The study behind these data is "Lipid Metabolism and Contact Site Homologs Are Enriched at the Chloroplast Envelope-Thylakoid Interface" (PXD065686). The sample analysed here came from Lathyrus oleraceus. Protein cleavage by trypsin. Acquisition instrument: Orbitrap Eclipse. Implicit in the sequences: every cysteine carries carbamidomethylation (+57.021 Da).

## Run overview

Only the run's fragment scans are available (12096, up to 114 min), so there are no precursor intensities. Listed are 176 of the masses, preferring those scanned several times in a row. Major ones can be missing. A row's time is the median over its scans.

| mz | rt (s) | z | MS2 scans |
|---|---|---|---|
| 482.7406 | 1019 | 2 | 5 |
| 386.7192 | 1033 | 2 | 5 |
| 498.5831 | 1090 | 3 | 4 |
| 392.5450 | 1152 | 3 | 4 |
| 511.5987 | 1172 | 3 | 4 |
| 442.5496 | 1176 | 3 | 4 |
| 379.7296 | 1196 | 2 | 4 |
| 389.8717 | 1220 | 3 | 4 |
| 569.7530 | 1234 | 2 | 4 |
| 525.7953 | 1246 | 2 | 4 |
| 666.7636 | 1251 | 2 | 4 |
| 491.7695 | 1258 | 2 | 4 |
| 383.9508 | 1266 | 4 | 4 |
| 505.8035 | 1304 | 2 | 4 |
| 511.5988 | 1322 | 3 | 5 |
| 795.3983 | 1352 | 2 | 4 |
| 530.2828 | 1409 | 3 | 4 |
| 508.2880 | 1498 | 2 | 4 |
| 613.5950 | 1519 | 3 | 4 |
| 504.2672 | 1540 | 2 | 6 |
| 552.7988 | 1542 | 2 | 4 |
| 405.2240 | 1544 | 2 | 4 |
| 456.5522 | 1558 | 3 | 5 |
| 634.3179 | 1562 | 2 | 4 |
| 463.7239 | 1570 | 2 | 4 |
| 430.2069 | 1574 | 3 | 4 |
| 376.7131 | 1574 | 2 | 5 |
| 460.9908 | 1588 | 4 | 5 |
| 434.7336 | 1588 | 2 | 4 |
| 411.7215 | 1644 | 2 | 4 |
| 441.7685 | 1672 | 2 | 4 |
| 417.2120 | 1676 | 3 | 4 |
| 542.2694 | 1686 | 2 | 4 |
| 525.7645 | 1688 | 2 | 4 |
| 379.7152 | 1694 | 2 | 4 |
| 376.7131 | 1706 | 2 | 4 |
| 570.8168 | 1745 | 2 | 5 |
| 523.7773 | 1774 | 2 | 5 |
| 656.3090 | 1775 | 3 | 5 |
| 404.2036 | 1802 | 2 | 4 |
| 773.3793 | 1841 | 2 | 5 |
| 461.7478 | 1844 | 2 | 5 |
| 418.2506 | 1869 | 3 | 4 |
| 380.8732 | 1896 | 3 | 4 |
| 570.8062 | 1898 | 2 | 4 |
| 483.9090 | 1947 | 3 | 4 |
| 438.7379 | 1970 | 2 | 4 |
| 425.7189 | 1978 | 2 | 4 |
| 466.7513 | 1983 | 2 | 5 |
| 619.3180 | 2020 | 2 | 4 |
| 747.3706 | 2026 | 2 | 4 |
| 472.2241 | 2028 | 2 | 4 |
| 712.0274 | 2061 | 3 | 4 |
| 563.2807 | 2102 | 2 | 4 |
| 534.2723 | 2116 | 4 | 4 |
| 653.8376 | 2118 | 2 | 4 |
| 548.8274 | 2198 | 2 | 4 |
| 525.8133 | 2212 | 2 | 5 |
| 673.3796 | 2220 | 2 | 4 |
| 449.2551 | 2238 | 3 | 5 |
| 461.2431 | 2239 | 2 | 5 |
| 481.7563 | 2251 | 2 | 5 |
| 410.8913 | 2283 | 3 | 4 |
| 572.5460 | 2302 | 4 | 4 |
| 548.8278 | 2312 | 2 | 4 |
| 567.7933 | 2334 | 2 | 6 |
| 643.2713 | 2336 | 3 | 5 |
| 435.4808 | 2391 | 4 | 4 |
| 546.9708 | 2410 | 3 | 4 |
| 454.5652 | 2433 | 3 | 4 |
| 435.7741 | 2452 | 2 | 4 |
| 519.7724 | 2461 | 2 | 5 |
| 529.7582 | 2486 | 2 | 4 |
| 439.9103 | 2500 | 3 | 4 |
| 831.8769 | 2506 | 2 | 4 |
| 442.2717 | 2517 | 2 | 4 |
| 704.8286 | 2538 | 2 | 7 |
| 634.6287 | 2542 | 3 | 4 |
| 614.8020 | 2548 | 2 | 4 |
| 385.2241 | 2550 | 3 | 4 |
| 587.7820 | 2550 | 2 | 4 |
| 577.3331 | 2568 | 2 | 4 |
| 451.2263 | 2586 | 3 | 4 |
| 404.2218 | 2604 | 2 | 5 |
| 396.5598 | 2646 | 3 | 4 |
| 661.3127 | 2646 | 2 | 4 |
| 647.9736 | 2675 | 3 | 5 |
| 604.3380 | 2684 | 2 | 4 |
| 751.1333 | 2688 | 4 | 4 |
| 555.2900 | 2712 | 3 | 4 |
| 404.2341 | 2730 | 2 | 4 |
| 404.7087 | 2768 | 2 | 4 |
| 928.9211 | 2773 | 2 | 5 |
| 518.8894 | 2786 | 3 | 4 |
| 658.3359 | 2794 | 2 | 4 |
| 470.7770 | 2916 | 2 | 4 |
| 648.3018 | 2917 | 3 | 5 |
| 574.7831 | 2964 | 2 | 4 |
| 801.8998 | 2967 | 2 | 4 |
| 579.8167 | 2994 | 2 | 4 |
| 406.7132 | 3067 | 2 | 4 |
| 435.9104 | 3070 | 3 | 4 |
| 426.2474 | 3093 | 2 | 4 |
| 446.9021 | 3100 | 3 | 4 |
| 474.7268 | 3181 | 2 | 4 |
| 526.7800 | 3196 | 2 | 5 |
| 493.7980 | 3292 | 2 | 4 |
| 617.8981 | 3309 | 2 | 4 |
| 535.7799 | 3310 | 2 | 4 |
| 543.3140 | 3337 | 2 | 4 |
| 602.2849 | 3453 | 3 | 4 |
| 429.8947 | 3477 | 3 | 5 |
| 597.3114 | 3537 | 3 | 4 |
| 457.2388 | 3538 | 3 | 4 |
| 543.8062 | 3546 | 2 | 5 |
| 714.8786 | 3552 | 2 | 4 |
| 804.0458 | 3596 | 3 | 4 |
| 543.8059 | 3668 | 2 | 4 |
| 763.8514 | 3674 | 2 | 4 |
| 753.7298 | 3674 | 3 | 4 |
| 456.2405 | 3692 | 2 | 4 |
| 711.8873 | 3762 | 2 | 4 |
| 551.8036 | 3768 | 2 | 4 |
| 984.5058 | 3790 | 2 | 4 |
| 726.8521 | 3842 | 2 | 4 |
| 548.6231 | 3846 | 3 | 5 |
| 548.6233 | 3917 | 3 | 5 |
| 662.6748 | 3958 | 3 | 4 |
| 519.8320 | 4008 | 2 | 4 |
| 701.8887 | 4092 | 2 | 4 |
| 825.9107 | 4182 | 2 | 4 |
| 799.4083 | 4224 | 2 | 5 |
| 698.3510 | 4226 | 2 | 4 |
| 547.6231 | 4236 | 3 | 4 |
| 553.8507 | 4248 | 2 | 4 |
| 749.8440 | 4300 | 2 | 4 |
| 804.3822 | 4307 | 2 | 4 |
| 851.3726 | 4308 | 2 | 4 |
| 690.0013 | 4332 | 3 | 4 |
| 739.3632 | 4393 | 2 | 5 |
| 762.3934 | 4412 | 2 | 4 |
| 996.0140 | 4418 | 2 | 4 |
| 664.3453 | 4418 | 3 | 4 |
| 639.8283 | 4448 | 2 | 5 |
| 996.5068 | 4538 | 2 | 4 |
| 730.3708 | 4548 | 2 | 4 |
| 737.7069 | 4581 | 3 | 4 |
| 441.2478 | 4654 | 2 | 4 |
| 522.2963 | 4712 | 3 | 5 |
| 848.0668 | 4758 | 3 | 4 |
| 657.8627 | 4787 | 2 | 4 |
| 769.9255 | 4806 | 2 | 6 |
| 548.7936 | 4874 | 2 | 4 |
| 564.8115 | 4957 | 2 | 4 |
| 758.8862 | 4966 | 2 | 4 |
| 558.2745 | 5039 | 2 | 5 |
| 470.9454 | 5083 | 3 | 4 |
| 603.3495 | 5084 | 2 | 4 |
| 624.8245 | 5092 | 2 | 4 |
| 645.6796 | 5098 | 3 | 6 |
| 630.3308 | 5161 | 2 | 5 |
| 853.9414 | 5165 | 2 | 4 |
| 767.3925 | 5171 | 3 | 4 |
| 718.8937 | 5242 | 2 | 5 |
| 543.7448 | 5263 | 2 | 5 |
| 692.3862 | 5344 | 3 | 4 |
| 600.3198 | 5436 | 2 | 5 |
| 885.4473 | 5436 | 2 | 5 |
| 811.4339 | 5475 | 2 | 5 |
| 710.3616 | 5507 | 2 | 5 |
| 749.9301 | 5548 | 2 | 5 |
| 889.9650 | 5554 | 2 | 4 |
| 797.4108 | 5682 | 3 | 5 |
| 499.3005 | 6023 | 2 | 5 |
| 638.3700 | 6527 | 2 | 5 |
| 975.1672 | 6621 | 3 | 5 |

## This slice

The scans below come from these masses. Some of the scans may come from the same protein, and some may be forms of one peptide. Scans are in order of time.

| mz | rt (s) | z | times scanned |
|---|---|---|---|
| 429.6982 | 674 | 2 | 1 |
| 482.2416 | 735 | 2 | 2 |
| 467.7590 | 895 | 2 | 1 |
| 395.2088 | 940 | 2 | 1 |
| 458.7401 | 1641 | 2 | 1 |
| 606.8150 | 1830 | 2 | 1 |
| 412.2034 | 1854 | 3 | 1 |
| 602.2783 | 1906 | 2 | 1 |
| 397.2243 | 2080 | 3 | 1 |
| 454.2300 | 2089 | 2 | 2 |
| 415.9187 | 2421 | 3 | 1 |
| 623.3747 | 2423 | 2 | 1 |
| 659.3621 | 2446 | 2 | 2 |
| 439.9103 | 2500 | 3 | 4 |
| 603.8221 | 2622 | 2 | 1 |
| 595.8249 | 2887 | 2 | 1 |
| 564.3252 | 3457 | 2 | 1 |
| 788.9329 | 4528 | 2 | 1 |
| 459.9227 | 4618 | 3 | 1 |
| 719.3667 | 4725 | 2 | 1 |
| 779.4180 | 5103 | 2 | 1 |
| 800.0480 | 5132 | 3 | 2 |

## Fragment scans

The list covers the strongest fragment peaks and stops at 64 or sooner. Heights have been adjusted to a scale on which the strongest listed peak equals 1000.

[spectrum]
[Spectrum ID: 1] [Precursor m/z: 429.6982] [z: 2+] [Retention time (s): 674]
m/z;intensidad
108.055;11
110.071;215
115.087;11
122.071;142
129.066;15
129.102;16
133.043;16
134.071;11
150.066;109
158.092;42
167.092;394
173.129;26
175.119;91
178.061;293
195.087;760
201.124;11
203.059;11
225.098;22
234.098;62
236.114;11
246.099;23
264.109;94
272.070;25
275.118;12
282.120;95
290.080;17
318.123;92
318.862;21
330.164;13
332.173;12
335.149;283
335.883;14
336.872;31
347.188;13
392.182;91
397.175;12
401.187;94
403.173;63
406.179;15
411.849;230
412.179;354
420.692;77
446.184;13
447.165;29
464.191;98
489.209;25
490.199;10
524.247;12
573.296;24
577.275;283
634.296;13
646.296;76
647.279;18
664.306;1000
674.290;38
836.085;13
Explained peaks: 175.119: y1, 335.149: y2, 464.191: y3, 577.275: y4, 664.306: y5, 401.187: y6^2, 195.087: b2, 282.120: b3, 524.247: b5, 158.092: y1-NH3, 318.123: y2-NH3, 446.184: y3-H2O, 447.165: y3-NH3, 646.296: y5-H2O, 647.279: y5-NH3, 392.182: y6-H2O^2, 264.109: b3-H2O, 167.092: a2, 420.692: precursor-H2O^2, 173.129: SI-CO internal, 201.124: SI internal, 225.098: HS internal, 272.070: EC-H2O internal, 290.080: EC internal, 330.164: SIE internal, 490.199: SIEC internal, 110.071: imm H, 133.043: imm C(cam)
Putative peptide: GHSIECR [99%]
Protein: Biotin carboxylase (KIW84_070615, A0A9D4VGS8)

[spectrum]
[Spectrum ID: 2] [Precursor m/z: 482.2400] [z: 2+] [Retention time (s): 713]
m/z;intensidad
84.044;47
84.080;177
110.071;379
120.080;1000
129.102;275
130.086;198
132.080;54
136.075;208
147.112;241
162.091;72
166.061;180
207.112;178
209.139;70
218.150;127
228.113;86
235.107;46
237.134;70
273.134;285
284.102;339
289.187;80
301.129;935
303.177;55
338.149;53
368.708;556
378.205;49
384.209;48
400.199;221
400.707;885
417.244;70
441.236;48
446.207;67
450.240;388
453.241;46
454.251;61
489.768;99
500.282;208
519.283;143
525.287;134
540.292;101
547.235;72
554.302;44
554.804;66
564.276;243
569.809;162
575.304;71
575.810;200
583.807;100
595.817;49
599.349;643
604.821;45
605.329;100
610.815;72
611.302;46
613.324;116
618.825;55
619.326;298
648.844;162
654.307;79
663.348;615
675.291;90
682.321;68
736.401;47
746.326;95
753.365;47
Explained peaks: 147.112: y1, 218.150: y2, 289.187: y3, 417.244: y4, 564.276: y5, 663.348: y6, 400.707: y7^2, 301.129: b2, 400.199: b3, 547.235: b4, 675.291: b5, 338.149: b5^2, 746.326: b6, 129.102: y1-H2O, 130.086: y1-NH3, 500.282: y5-CH4SO, 599.349: y6-CH4SO, 368.708: y7-CH4SO^2, 753.365: b7-CH4SO, 273.134: a2, 450.240: precursor-CH4SO^2, 209.139: HV-CO internal, 237.134: HV internal, 446.207: VM(ox)QA internal, 84.044: imm Q-NH3, 84.080: imm K-NH3, 110.071: imm H, 136.075: imm Y
Putative peptide: YHVM(ox)QAAK [99%]
Protein: pyruvate dehydrogenase (acetyl-transferring) (KIW84_072048, A0A9D4VME0)

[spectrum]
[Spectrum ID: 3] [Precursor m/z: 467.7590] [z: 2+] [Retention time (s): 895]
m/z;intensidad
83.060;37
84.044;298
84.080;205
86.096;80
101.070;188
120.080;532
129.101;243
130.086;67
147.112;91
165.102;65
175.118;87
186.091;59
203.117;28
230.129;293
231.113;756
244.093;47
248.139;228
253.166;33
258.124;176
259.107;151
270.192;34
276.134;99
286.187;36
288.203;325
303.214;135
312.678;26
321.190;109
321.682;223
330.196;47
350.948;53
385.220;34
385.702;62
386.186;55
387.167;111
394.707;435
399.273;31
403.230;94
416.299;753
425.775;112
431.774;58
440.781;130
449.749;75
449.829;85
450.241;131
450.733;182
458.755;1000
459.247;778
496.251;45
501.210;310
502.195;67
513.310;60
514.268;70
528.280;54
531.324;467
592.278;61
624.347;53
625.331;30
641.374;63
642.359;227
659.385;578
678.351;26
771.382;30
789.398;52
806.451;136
Explained peaks: 147.112: y1, 303.214: y2, 416.299: y3, 531.324: y4, 659.385: y5, 330.196: y5^2, 806.451: y6, 276.134: b2, 394.707: b6^2, 129.101: y1-H2O, 130.086: y1-NH3, 286.187: y2-NH3, 399.273: y3-NH3, 513.310: y4-H2O, 641.374: y5-H2O, 642.359: y5-NH3, 321.190: y5-H2O^2, 321.682: y5-NH3^2, 258.124: b2-H2O, 259.107: b2-NH3, 386.186: b3-H2O, 387.167: b3-NH3, 501.210: b4-H2O, 502.195: b4-NH3, 771.382: b6-NH3, 385.702: b6-H2O^2, 101.070: a1, 248.139: a2, 458.755: precursor-H2O^2, 459.247: precursor-NH3^2, 244.093: QD internal, 270.192: LR internal, 385.220: DLR internal, 84.044: imm Q-NH3, 84.080: imm K-NH3, 86.096: imm L/I, 120.080: imm F
Putative peptide: QFQDLRK [99%]
Protein: Large ribosomal subunit protein uL10c (KIW84_040229, A0A9D4X4R9)

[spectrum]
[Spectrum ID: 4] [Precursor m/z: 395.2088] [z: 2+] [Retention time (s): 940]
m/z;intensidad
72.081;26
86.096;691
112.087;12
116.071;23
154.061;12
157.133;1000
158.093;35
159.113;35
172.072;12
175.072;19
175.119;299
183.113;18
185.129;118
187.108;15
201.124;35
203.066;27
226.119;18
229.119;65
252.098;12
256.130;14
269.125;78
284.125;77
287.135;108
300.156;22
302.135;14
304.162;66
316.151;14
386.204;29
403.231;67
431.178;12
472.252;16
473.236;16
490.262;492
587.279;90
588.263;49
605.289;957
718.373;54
Explained peaks: 175.119: y1, 304.162: y2, 403.231: y3, 490.262: y4, 605.289: y5, 718.373: y6, 185.129: b2, 300.156: b3, 158.093: y1-NH3, 287.135: y2-NH3, 472.252: y4-H2O, 473.236: y4-NH3, 587.279: y5-H2O, 588.263: y5-NH3, 157.133: a2, 386.204: precursor-H2O^2, 159.113: SV-CO internal, 175.072: DS-CO internal, 187.108: SV internal, 201.124: LD-CO internal, 203.066: DS internal, 229.119: LD internal, 284.125: DSV-H2O internal, 302.135: DSV internal, 316.151: LDS internal, 431.178: DSVE internal, 72.081: imm V, 86.096: imm L/I, 112.087: imm R-NH3
Putative peptide: ALDSVER [99%]
Protein: peptidylprolyl isomerase (KIW84_011487, A0A9D5BF26)

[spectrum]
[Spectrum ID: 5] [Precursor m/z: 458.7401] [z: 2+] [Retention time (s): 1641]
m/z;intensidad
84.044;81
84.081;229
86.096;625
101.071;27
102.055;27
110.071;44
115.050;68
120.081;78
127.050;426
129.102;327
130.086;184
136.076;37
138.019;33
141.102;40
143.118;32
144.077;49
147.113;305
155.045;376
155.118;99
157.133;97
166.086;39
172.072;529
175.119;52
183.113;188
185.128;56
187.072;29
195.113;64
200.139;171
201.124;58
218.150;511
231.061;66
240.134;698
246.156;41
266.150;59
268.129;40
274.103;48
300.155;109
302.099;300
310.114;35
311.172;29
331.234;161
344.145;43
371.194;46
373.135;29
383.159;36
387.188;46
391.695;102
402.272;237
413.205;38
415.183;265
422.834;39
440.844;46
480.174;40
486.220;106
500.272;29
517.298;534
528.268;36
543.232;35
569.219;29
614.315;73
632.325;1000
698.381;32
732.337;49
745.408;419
Explained peaks: 147.113: y1, 218.150: y2, 331.234: y3, 402.272: y4, 517.298: y5, 632.325: y6, 745.408: y7, 172.072: b2, 129.102: y1-H2O, 130.086: y1-NH3, 200.139: y2-H2O, 201.124: y2-NH3, 500.272: y5-NH3, 614.315: y6-H2O, 155.045: b2-NH3, 268.129: b3-NH3, 383.159: b4-NH3, 569.219: b6-NH3, 144.077: a2, 157.133: AL-CO internal, 185.128: AL internal, 187.072: DA internal, 231.061: DD internal, 300.155: DAL internal, 302.099: DDA internal, 344.145: IDD internal, 371.194: DALA internal, 415.183: IDDA internal, 84.081: imm K-NH3, 86.096: imm L/I
Putative peptide: GNIDDALAK [99%]
Protein: Prokaryotic-type class I peptide chain release factors domain-containing protein (KIW84_042112, A0A9D5AS68)

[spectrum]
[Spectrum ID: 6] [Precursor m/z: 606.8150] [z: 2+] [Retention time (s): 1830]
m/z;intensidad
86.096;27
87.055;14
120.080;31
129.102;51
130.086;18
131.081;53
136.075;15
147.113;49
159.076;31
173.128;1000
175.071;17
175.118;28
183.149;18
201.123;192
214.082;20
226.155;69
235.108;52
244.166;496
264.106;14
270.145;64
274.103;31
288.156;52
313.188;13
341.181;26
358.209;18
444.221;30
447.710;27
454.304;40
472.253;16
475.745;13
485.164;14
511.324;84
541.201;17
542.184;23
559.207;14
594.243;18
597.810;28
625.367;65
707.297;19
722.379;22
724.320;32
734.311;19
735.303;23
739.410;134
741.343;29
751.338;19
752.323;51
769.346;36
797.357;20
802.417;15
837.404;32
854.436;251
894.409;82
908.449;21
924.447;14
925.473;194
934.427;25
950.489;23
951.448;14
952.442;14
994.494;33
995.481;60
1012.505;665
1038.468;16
Explained peaks: 147.113: y1, 244.166: y2, 454.304: y4, 511.324: y5, 625.367: y6, 313.188: y6^2, 739.410: y7, 854.436: y8, 925.473: y9, 1012.505: y10, 201.123: b2, 288.156: b3, 129.102: y1-H2O, 130.086: y1-NH3, 226.155: y2-H2O, 722.379: y7-NH3, 837.404: y8-NH3, 908.449: y9-NH3, 994.494: y10-H2O, 995.481: y10-NH3, 270.145: b3-H2O, 341.181: b4-H2O, 951.448: b10-H2O, 952.442: b10-NH3, 173.128: a2, 597.810: precursor-H2O^2, 131.081: SA-CO internal, 159.076: SA internal, 274.103: SAD internal, 86.096: imm L/I, 87.055: imm N
Putative peptide: SLSADNNGPIPK [99%]
Protein: Prokaryotic-type class I peptide chain release factors domain-containing protein (KIW84_042112, A0A9D5AS68)

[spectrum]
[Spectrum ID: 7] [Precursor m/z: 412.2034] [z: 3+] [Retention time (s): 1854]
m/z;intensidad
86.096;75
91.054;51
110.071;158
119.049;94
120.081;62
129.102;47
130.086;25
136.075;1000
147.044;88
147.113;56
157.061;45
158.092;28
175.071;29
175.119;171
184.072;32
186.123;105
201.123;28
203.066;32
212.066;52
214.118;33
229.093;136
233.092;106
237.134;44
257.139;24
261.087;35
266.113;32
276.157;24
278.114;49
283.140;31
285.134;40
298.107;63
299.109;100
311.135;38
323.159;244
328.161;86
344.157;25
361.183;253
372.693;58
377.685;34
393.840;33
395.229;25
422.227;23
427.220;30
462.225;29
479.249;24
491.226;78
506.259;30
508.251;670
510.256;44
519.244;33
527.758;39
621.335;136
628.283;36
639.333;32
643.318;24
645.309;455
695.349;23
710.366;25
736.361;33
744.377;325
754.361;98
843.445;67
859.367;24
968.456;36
Explained peaks: 175.119: y1, 361.183: y3, 508.251: y4, 645.309: y5, 323.159: y5^2, 744.377: y6, 372.693: y6^2, 843.445: y7, 422.227: y7^2, 479.249: y8^2, 278.114: b2, 491.226: b4, 158.092: y1-NH3, 344.157: y3-NH3, 628.283: y5-NH3, 527.758: y9-NH3^2, 261.087: b2-NH3, 186.123: NV-CO internal, 214.118: NV internal, 229.093: NN internal, 237.134: VH internal, 257.139: HF-CO internal, 285.134: HF internal, 328.161: NNV internal, 110.071: imm H, 120.081: imm F, 136.075: imm Y
Putative peptide: YNNVVHFGER [99%]
Protein: Biotin carboxylase (KIW84_070615, A0A9D4VGS8)

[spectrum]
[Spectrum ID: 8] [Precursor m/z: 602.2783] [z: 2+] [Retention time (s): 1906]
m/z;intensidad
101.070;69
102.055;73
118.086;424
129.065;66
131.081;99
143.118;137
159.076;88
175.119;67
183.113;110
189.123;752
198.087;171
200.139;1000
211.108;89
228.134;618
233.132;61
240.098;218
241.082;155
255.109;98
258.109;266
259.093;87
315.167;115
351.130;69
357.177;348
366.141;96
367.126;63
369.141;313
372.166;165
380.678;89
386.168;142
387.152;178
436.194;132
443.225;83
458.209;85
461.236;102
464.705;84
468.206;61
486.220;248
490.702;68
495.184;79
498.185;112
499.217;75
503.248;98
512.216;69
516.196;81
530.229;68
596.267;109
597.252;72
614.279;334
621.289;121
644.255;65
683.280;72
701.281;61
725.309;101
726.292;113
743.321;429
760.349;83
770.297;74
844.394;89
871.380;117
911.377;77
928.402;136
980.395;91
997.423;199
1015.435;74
Explained peaks: 118.086: y1, 189.123: y2, 461.236: y5, 228.134: b2, 357.177: b3, 486.220: b4, 614.279: b5, 743.321: b6, 871.380: b7, 928.402: b8, 1015.435: b9, 315.167: y4-H2O, 443.225: y5-H2O, 211.108: b2-NH3, 468.206: b4-H2O, 596.267: b5-H2O, 597.252: b5-NH3, 725.309: b6-H2O, 726.292: b6-NH3, 911.377: b8-NH3, 997.423: b9-H2O, 200.139: a2, 131.081: SA-CO internal, 159.076: SA internal, 240.098: EQ-H2O internal, 241.082: EE-H2O internal, 258.109: EQ internal, 259.093: EE internal, 369.141: EEQ-H2O internal, 386.168: QEQ internal, 387.152: EEQ internal, 516.196: EEQE internal, 101.070: imm Q, 102.055: imm E
Putative peptide: NLEEQEQGSAV [99%]
Protein: Large ribosomal subunit protein uL10c (KIW84_040229, A0A9D4X4R9)

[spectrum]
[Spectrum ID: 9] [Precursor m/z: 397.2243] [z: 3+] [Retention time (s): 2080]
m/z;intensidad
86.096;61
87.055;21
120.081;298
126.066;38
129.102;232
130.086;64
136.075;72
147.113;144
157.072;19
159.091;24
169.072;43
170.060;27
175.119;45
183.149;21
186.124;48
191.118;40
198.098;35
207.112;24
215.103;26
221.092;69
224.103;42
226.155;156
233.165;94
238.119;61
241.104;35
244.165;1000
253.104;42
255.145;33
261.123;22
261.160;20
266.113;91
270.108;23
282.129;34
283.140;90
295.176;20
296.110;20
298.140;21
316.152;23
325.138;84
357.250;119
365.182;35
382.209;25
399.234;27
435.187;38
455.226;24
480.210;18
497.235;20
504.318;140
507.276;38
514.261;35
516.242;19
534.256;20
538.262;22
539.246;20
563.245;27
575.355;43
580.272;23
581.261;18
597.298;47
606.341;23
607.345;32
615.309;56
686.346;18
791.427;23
Explained peaks: 147.113: y1, 244.165: y2, 357.250: y3, 504.318: y4, 575.355: y5, 791.427: y7, 399.234: b4, 514.261: b5, 615.309: b6, 686.346: b7, 129.102: y1-H2O, 130.086: y1-NH3, 226.155: y2-H2O, 283.140: b3-NH3, 382.209: b4-NH3, 191.118: b4-H2O^2, 497.235: b5-NH3, 597.298: b6-H2O, 87.055: a1, 186.124: GK internal, 215.103: VD internal, 233.165: FI-CO internal, 261.160: FI internal, 298.140: VDT-H2O internal, 316.152: VDT internal, 435.187: DTAF internal, 86.096: imm L/I, 120.081: imm F
Putative peptide: NGKVDTAFIPK [99%]
Protein: Biotin carboxylase (KIW84_070615, A0A9D4VGS8)

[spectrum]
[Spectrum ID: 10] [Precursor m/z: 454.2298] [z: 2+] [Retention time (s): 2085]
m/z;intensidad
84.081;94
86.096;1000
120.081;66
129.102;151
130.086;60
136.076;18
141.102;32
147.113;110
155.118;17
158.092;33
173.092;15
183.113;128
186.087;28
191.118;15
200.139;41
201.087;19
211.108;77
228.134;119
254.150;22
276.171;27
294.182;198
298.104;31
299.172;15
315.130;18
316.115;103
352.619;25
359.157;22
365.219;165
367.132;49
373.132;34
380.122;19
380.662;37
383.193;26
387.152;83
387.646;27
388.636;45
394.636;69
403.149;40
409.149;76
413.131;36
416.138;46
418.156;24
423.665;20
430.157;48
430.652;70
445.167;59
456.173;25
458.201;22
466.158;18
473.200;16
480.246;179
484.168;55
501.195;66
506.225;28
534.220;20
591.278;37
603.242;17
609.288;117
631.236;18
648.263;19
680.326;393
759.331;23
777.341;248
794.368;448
Explained peaks: 147.113: y1, 294.182: y2, 365.219: y3, 480.246: y4, 609.288: y5, 680.326: y6, 794.368: y7, 228.134: b2, 299.172: b3, 129.102: y1-H2O, 130.086: y1-NH3, 276.171: y2-H2O, 591.278: y5-H2O, 777.341: y7-NH3, 211.108: b2-NH3, 200.139: a2, 158.092: NA-CO internal, 173.092: AE-CO internal, 186.087: NA internal, 201.087: AE internal, 298.104: AED-H2O internal, 315.130: NAE internal, 316.115: AED internal, 387.152: AEDA internal, 430.157: NAED internal, 84.081: imm K-NH3, 86.096: imm L/I, 120.081: imm F
Putative peptide: INAEDAFK [99%]
Protein: Biotin carboxylase (KIW84_070615, A0A9D4VGS8)

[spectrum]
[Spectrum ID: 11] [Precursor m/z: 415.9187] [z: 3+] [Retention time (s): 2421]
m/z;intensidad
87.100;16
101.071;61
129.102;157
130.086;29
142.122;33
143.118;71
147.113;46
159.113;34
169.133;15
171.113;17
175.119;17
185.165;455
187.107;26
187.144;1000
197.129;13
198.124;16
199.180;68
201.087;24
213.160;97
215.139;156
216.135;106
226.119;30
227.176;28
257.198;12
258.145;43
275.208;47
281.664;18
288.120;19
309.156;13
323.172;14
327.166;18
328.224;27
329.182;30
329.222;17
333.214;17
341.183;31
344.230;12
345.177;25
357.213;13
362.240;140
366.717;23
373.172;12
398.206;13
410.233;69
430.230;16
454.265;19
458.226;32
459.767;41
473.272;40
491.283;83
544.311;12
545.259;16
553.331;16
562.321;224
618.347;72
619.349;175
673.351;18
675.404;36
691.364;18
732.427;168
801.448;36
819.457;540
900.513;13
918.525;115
Explained peaks: 147.113: y1, 275.208: y2, 362.240: y3, 491.283: y4, 562.321: y5, 281.664: y5^2, 675.404: y6, 732.427: y7, 366.717: y7^2, 819.457: y8, 410.233: y8^2, 918.525: y9, 459.767: y9^2, 215.139: b2, 328.224: b3, 129.102: y1-H2O, 130.086: y1-NH3, 257.198: y2-H2O, 344.230: y3-H2O, 473.272: y4-H2O, 544.311: y5-H2O, 801.448: y8-H2O, 900.513: y9-H2O, 197.129: b2-H2O, 553.331: b6-H2O, 187.144: a2, 143.118: GL-CO internal, 159.113: VS-CO internal, 171.113: GL internal, 185.165: IV-CO internal, 187.107: VS internal, 198.124: SK-H2O internal, 199.180: LI-CO internal, 201.087: AE internal, 213.160: IV internal, 216.135: SK internal, 227.176: LI internal, 258.145: SGL internal, 288.120: AES internal, 327.166: ESK-H2O internal, 329.182: SGLA internal, 345.177: ESK internal, 357.213: IVSG internal
Putative peptide: TLIVSGLAESKK [99%]
Protein: peptidylprolyl isomerase (KIW84_011487, A0A9D5BF26)

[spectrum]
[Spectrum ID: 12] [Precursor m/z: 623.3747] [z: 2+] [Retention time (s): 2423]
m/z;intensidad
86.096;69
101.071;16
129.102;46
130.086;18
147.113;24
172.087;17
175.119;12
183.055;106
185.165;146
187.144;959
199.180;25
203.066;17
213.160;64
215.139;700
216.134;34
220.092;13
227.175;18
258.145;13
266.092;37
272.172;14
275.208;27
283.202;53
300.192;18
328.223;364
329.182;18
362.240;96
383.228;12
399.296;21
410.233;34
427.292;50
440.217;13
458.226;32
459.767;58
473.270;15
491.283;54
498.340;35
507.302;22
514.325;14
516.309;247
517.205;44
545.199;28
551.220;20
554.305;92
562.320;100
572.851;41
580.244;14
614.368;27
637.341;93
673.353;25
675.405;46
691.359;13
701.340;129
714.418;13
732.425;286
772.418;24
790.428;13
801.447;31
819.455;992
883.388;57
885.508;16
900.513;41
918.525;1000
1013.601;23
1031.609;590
Same neutral mass as scan 11, at another charge and at about the same time. Recurring here: scan 11's y4, y5, y6, y7, y8, y8^2, y9 and y9^2.
Explained peaks: 147.113: y1, 275.208: y2, 362.240: y3, 491.283: y4, 562.320: y5, 675.405: y6, 732.425: y7, 819.455: y8, 410.233: y8^2, 918.525: y9, 459.767: y9^2, 1031.609: y10, 516.309: y10^2, 572.851: y11^2, 215.139: b2, 328.223: b3, 427.292: b4, 514.325: b5, 129.102: y1-H2O, 130.086: y1-NH3, 473.270: y4-H2O, 714.418: y7-H2O, 801.447: y8-H2O, 900.513: y9-H2O, 1013.601: y10-H2O, 507.302: y10-H2O^2, 187.144: a2, 399.296: a4, 614.368: precursor-H2O^2, 185.165: IV-CO internal, 199.180: LI-CO internal, 213.160: IV internal, 216.134: SK internal, 227.175: LI internal, 258.145: SGL internal, 300.192: IVS internal, 329.182: SGLA internal, 86.096: imm L/I
Putative peptide: TLIVSGLAESKK [99%]
Protein: peptidylprolyl isomerase (KIW84_011487, A0A9D5BF26)

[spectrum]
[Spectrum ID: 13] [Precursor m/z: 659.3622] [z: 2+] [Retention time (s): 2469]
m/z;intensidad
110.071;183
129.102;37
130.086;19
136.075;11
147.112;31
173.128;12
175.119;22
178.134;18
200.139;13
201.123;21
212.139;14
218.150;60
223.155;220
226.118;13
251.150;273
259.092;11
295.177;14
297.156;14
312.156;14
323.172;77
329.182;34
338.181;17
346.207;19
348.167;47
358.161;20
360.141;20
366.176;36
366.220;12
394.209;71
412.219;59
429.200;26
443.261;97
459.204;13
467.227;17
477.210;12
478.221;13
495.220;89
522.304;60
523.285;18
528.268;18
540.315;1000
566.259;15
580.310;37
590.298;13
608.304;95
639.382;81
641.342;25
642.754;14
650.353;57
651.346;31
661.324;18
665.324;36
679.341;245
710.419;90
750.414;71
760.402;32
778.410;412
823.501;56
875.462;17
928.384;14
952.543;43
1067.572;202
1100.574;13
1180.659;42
Explained peaks: 147.112: y1, 218.150: y2, 346.207: y3, 443.261: y4, 540.315: y5, 639.382: y6, 710.419: y7, 823.501: y8, 952.543: y9, 1067.572: y10, 1180.659: y11, 251.150: b2, 366.176: b3, 495.220: b4, 608.304: b5, 679.341: b6, 778.410: b7, 875.462: b8, 1100.574: b10, 129.102: y1-H2O, 130.086: y1-NH3, 200.139: y2-H2O, 201.123: y2-NH3, 329.182: y3-NH3, 523.285: y5-NH3, 348.167: b3-H2O, 477.210: b4-H2O, 590.298: b5-H2O, 661.324: b6-H2O, 760.402: b7-H2O, 223.155: a2, 338.181: a3, 467.227: a4, 580.310: a5, 651.346: a6, 750.414: a7, 650.353: precursor-H2O^2, 226.118: PQ internal, 297.156: PQA internal, 323.172: PPQ internal, 358.161: LDE internal, 394.209: PPQA internal, 429.200: DELA internal, 110.071: imm H
Putative peptide: HLDELAVPPQAK [99%]
Protein: Biotin carboxylase (KIW84_070615, A0A9D4VGS8)

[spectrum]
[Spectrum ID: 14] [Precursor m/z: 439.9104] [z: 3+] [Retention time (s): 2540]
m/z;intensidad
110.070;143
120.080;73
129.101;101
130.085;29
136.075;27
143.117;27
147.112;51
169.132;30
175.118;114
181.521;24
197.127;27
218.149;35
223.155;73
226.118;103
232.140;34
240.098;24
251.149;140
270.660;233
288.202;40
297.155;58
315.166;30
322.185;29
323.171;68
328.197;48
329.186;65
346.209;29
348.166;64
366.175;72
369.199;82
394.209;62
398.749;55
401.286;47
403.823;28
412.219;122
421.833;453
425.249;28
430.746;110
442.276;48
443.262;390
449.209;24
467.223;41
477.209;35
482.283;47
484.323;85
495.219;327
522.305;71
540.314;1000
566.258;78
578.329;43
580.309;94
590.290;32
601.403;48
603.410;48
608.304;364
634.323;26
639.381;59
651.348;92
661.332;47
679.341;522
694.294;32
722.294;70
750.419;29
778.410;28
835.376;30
Same neutral mass as scan 13, at another charge. The peaks in common include scan 13's b6, b7, y1, y2, y3, y4, y5 and y6.
Explained peaks: 147.112: y1, 218.149: y2, 346.209: y3, 443.262: y4, 540.314: y5, 270.660: y5^2, 639.381: y6, 251.149: b2, 366.175: b3, 495.219: b4, 608.304: b5, 679.341: b6, 778.410: b7, 129.101: y1-H2O, 130.085: y1-NH3, 328.197: y3-H2O, 329.186: y3-NH3, 425.249: y4-H2O, 348.166: b3-H2O, 477.209: b4-H2O, 590.290: b5-H2O, 661.332: b6-H2O, 223.155: a2, 467.223: a4, 580.309: a5, 651.348: a6, 750.419: a7, 169.132: VP-CO internal, 197.127: VP internal, 226.118: PQ internal, 297.155: PQA internal, 323.171: PPQ internal, 394.209: PPQA internal, 110.070: imm H
Putative peptide: HLDELAVPPQAK [99%]
Protein: Biotin carboxylase (KIW84_070615, A0A9D4VGS8)

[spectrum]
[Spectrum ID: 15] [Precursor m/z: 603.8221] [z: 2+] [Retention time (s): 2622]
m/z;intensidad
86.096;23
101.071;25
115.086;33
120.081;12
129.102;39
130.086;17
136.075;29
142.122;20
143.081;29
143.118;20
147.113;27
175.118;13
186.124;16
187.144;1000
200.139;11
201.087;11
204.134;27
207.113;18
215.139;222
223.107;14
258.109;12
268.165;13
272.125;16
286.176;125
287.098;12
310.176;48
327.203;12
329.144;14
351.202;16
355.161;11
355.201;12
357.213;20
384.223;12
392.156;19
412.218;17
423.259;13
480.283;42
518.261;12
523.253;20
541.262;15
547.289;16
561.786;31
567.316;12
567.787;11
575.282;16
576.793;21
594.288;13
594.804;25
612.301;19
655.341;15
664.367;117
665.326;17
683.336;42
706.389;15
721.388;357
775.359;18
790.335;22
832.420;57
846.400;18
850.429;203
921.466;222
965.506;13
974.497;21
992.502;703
Explained peaks: 147.113: y1, 310.176: y2, 423.259: y3, 480.283: y4, 567.316: y5, 664.367: y6, 721.388: y7, 850.429: y8, 921.466: y9, 992.502: y10, 215.139: b2, 286.176: b3, 357.213: b4, 129.102: y1-H2O, 130.086: y1-NH3, 832.420: y8-H2O, 974.497: y10-H2O, 268.165: b3-H2O, 187.144: a2, 115.086: AA-CO internal, 143.081: AA internal, 201.087: AE internal, 258.109: AEG internal, 272.125: AAE internal, 329.144: AAEG internal, 355.161: AEGP internal, 518.261: PSGLY internal, 86.096: imm L/I, 136.075: imm Y
Putative peptide: TIAAEGPSGLYK [99%]
Protein: Mitochondrial carnitine/acylcarnitine carrier-like protein (KIW84_023946, A0A9D5B751)

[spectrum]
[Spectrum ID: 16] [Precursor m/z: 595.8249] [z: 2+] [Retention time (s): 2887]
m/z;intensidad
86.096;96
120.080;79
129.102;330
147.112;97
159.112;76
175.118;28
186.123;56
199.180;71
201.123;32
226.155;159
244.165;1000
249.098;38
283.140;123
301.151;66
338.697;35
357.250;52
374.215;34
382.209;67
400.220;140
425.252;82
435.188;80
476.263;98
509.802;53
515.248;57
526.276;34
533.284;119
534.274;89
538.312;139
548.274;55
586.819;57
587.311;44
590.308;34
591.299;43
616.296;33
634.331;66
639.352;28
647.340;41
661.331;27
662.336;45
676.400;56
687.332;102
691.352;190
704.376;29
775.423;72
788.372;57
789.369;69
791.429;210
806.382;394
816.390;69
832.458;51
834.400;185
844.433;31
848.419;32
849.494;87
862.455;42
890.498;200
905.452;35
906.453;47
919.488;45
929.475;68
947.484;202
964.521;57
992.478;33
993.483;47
Against scan 9, the neutral mass is about 0.98 Da heavier. Recurring here: that scan's y1, y2, y3 and y7. Shifted by that mass: scan 9's b4 to 400.220, b5 to 515.248, b6 to 616.296, b7 to 687.332.
Explained peaks: 147.112: y1, 244.165: y2, 357.250: y3, 676.400: y6, 791.429: y7, 890.498: y8, 509.802: y9^2, 538.312: y10^2, 301.151: b3, 400.220: b4, 515.248: b5, 616.296: b6, 687.332: b7, 834.400: b8, 947.484: b9, 129.102: y1-H2O, 226.155: y2-H2O, 283.140: b3-H2O, 382.209: b4-H2O, 816.390: b8-H2O, 929.475: b9-H2O, 919.488: a9, 586.819: precursor-H2O^2, 587.311: precursor-NH3^2, 186.123: GK internal, 435.188: DTAF internal, 86.096: imm L/I, 120.080: imm F
Putative peptide: N(deam)GKVDTAFIPK [99%]
Protein: Biotin carboxylase (KIW84_070615, A0A9D4VGS8)

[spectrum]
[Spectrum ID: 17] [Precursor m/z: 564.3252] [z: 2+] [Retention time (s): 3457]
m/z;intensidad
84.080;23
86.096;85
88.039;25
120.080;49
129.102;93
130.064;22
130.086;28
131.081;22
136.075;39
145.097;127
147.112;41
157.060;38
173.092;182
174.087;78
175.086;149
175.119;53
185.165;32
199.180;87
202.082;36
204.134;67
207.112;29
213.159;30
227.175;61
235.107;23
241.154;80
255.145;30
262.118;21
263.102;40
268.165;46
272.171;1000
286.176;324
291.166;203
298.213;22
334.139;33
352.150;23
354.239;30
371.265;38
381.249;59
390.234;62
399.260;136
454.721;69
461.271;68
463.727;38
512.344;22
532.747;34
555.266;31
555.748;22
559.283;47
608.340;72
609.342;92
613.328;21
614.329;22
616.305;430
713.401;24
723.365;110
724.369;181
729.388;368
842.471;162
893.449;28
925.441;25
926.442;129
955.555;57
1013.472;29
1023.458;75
Explained peaks: 175.119: y1, 272.171: y2, 559.283: y5, 616.305: y6, 729.388: y7, 842.471: y8, 955.555: y9, 173.092: b2, 286.176: b3, 399.260: b4, 512.344: b5, 255.145: y2-NH3, 268.165: b3-H2O, 381.249: b4-H2O, 145.097: a2, 371.265: a4, 199.180: LL-CO internal, 227.175: LL internal, 298.213: ALL internal, 86.096: imm L/I, 88.039: imm D
Putative peptide: TALLLGATDPR [99%]
Protein: Magnesium-chelatase subunit ChlD, chloroplastic (CHLD, O22437)

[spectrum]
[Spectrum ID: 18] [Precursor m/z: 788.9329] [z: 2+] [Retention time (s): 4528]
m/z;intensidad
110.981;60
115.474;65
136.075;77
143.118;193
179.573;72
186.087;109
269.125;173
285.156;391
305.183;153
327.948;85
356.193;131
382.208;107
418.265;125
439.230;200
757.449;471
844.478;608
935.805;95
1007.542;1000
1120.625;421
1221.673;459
Explained peaks: 305.183: y3, 418.265: y4, 757.449: y7, 844.478: y8, 1007.542: y9, 1120.625: y10, 1221.673: y11, 285.156: b3, 356.193: b4, 439.230: b5-H2O, 143.118: a2, 186.087: NA internal, 136.075: imm Y
Putative peptide: AVNATLYSPELLASK [99%]
Protein: Protein ACTIVITY OF BC1 COMPLEX KINASE 3 (KIW84_034991, A0A9D4Y2G7)

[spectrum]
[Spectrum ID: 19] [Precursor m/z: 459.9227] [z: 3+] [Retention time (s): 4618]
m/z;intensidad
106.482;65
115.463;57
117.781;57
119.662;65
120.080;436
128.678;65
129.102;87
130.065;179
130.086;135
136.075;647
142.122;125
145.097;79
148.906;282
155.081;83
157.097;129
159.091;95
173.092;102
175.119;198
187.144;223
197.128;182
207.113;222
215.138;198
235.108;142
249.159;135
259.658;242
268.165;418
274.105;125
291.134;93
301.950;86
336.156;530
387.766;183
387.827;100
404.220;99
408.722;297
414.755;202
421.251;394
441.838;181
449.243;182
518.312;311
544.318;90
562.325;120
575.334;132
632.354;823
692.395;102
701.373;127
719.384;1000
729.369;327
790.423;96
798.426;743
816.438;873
Explained peaks: 175.119: y1, 421.251: y3, 518.312: y4, 259.658: y4^2, 575.334: y5, 632.354: y6, 719.384: y7, 816.438: y8, 408.722: y8^2, 215.138: b2, 449.243: b4, 562.325: b5, 701.373: y7-H2O, 798.426: y8-H2O, 197.128: b2-H2O, 268.165: b3-H2O, 544.318: b5-H2O, 187.144: a2, 145.097: TA-CO internal, 155.081: GP internal, 173.092: TA internal, 207.113: AY-CO internal, 235.108: AY internal, 336.156: TAY internal, 120.080: imm F, 136.075: imm Y
Putative peptide: ITAYLPSGGPFVR [99%]
Protein: Biotin carboxylase (KIW84_070615, A0A9D4VGS8)

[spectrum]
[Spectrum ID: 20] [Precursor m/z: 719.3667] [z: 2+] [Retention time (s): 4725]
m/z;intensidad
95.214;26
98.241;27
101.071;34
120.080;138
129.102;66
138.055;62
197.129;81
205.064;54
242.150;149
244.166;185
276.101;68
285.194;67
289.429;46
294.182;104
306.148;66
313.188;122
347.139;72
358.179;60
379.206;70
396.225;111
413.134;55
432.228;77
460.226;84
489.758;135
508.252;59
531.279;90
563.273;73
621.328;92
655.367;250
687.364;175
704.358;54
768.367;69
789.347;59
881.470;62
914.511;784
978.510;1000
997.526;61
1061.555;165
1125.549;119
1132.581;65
Explained peaks: 379.206: y3, 508.252: y4, 621.328: y5, 768.367: y6, 881.470: y7, 978.510: y8, 489.758: y8^2, 1125.549: y9, 563.273: y9^2, 242.150: b3, 313.188: b4, 460.226: b5, 432.228: y7-H2O^2, 914.511: y8-CH4SO, 531.279: y9-CH4SO^2, 1132.581: y10-CH4SO, 396.225: b5-CH4SO, 101.071: a2, 285.194: a4, 687.364: precursor-CH4SO^2, 358.179: M(ox)PL internal, 120.080: imm F
Putative peptide: GALAM(ox)PLM(ox)IEGFR [99%]
Protein: Tocopherol O-methyltransferase (KIW84_060660, A0A9D4W3I7)

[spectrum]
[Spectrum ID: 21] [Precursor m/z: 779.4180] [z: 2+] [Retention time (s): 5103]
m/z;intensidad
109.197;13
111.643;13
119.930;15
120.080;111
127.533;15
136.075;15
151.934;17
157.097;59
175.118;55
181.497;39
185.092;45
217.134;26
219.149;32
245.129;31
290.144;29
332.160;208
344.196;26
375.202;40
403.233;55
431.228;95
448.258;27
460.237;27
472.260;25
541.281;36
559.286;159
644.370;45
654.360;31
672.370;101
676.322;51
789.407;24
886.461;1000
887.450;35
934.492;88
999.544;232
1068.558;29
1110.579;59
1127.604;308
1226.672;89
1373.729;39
Explained peaks: 175.118: y1, 290.144: y2, 676.322: y6, 789.407: y7, 886.461: y8, 999.544: y9, 1127.604: y10, 1226.672: y11, 1373.729: y12, 185.092: b2, 332.160: b3, 431.228: b4, 559.286: b5, 672.370: b6, 1110.579: y10-NH3, 541.281: b5-H2O, 654.360: b6-H2O, 157.097: a2, 403.233: a4, 217.134: PF-CO internal, 245.129: PF internal, 344.196: PFV internal, 375.202: FVQ internal, 120.080: imm F
Putative peptide: SPFVQIPLGVTEDR [99%]
Protein: Magnesium-chelatase subunit ChlD, chloroplastic (CHLD, O22437)

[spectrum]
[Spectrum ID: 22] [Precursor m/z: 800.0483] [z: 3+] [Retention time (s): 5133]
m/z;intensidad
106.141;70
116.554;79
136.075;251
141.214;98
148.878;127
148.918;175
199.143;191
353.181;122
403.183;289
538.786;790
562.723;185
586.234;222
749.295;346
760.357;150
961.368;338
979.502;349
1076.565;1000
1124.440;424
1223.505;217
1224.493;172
Explained peaks: 1076.565: y10, 538.786: y10^2, 586.234: b5, 749.295: b6, 961.368: b8, 1124.440: b9, 562.723: b9^2, 1223.505: b10, 199.143: VV internal, 136.075: imm Y
Putative peptide: M(ox)DSHVYPDYVVPPSYDSLLGK [90%]
Protein: Biotin carboxylase (KIW84_070615, A0A9D4VGS8)

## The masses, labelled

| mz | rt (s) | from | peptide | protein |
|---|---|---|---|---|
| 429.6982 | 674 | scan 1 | GHSIECR | Biotin carboxylase (A0A9D4VGS8) |
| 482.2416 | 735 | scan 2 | YHVM(ox)QAAK | pyruvate dehydrogenase (acetyl-transferring) (A0A9D4VME0) |
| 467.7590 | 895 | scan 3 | QFQDLRK | Large ribosomal subunit protein uL10c (A0A9D4X4R9) |
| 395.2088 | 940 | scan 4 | ALDSVER | peptidylprolyl isomerase (A0A9D5BF26) |
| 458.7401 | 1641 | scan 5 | GNIDDALAK | Prokaryotic-type class I peptide chain release factors domain-containing protein (A0A9D5AS68) |
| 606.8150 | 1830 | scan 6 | SLSADNNGPIPK | Prokaryotic-type class I peptide chain release factors domain-containing protein (A0A9D5AS68) |
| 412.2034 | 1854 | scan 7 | YNNVVHFGER | Biotin carboxylase (A0A9D4VGS8) |
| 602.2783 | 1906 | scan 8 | NLEEQEQGSAV | Large ribosomal subunit protein uL10c (A0A9D4X4R9) |
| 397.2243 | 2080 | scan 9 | NGKVDTAFIPK | Biotin carboxylase (A0A9D4VGS8) |
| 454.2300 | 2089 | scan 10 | INAEDAFK | Biotin carboxylase (A0A9D4VGS8) |
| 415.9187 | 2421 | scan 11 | TLIVSGLAESKK | peptidylprolyl isomerase (A0A9D5BF26) |
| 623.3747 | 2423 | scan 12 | TLIVSGLAESKK | peptidylprolyl isomerase (A0A9D5BF26) |
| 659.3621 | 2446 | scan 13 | HLDELAVPPQAK | Biotin carboxylase (A0A9D4VGS8) |
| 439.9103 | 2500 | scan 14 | HLDELAVPPQAK | Biotin carboxylase (A0A9D4VGS8) |
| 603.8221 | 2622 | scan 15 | TIAAEGPSGLYK | Mitochondrial carnitine/acylcarnitine carrier-like protein (A0A9D5B751) |
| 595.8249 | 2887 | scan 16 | N(deam)GKVDTAFIPK | Biotin carboxylase (A0A9D4VGS8) |
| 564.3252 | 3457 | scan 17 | TALLLGATDPR | CHLD |
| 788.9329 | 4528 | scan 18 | AVNATLYSPELLASK | Protein ACTIVITY OF BC1 COMPLEX KINASE 3 (A0A9D4Y2G7) |
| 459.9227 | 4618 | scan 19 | ITAYLPSGGPFVR | Biotin carboxylase (A0A9D4VGS8) |
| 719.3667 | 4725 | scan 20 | GALAM(ox)PLM(ox)IEGFR | Tocopherol O-methyltransferase (A0A9D4W3I7) |
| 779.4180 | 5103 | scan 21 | SPFVQIPLGVTEDR | CHLD |
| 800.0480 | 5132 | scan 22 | M(ox)DSHVYPDYVVPPSYDSLLGK | Biotin carboxylase (A0A9D4VGS8) |

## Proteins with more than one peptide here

- Scans 1, 7, 9, 10, 13, 14, 16, 19 and 22: 7 peptides of Biotin carboxylase (KIW84_070615, A0A9D4VGS8). These scans cover residues 290-299, 404-418, 427-460 and 505-527 of its 554 residues.
- Scans 3 and 8: 2 peptides of Large ribosomal subunit protein uL10c (KIW84_040229, A0A9D4X4R9). These scans cover residues 89-95 and 225-235 of its 235 residues.
- Scans 4, 11 and 12: 2 peptides of peptidylprolyl isomerase (KIW84_011487, A0A9D5BF26). These scans cover residues 155-161 and 175-186 of its 453 residues.
- Scans 5 and 6: 2 peptides of Prokaryotic-type class I peptide chain release factors domain-containing protein (KIW84_042112, A0A9D5AS68). These scans cover residues 85-96 and 170-178 of its 233 residues.
- Scans 17 and 21: 2 peptides of Magnesium-chelatase subunit ChlD, chloroplastic (CHLD, O22437). These scans cover residues 90-100 and 169-182 of its 754 residues.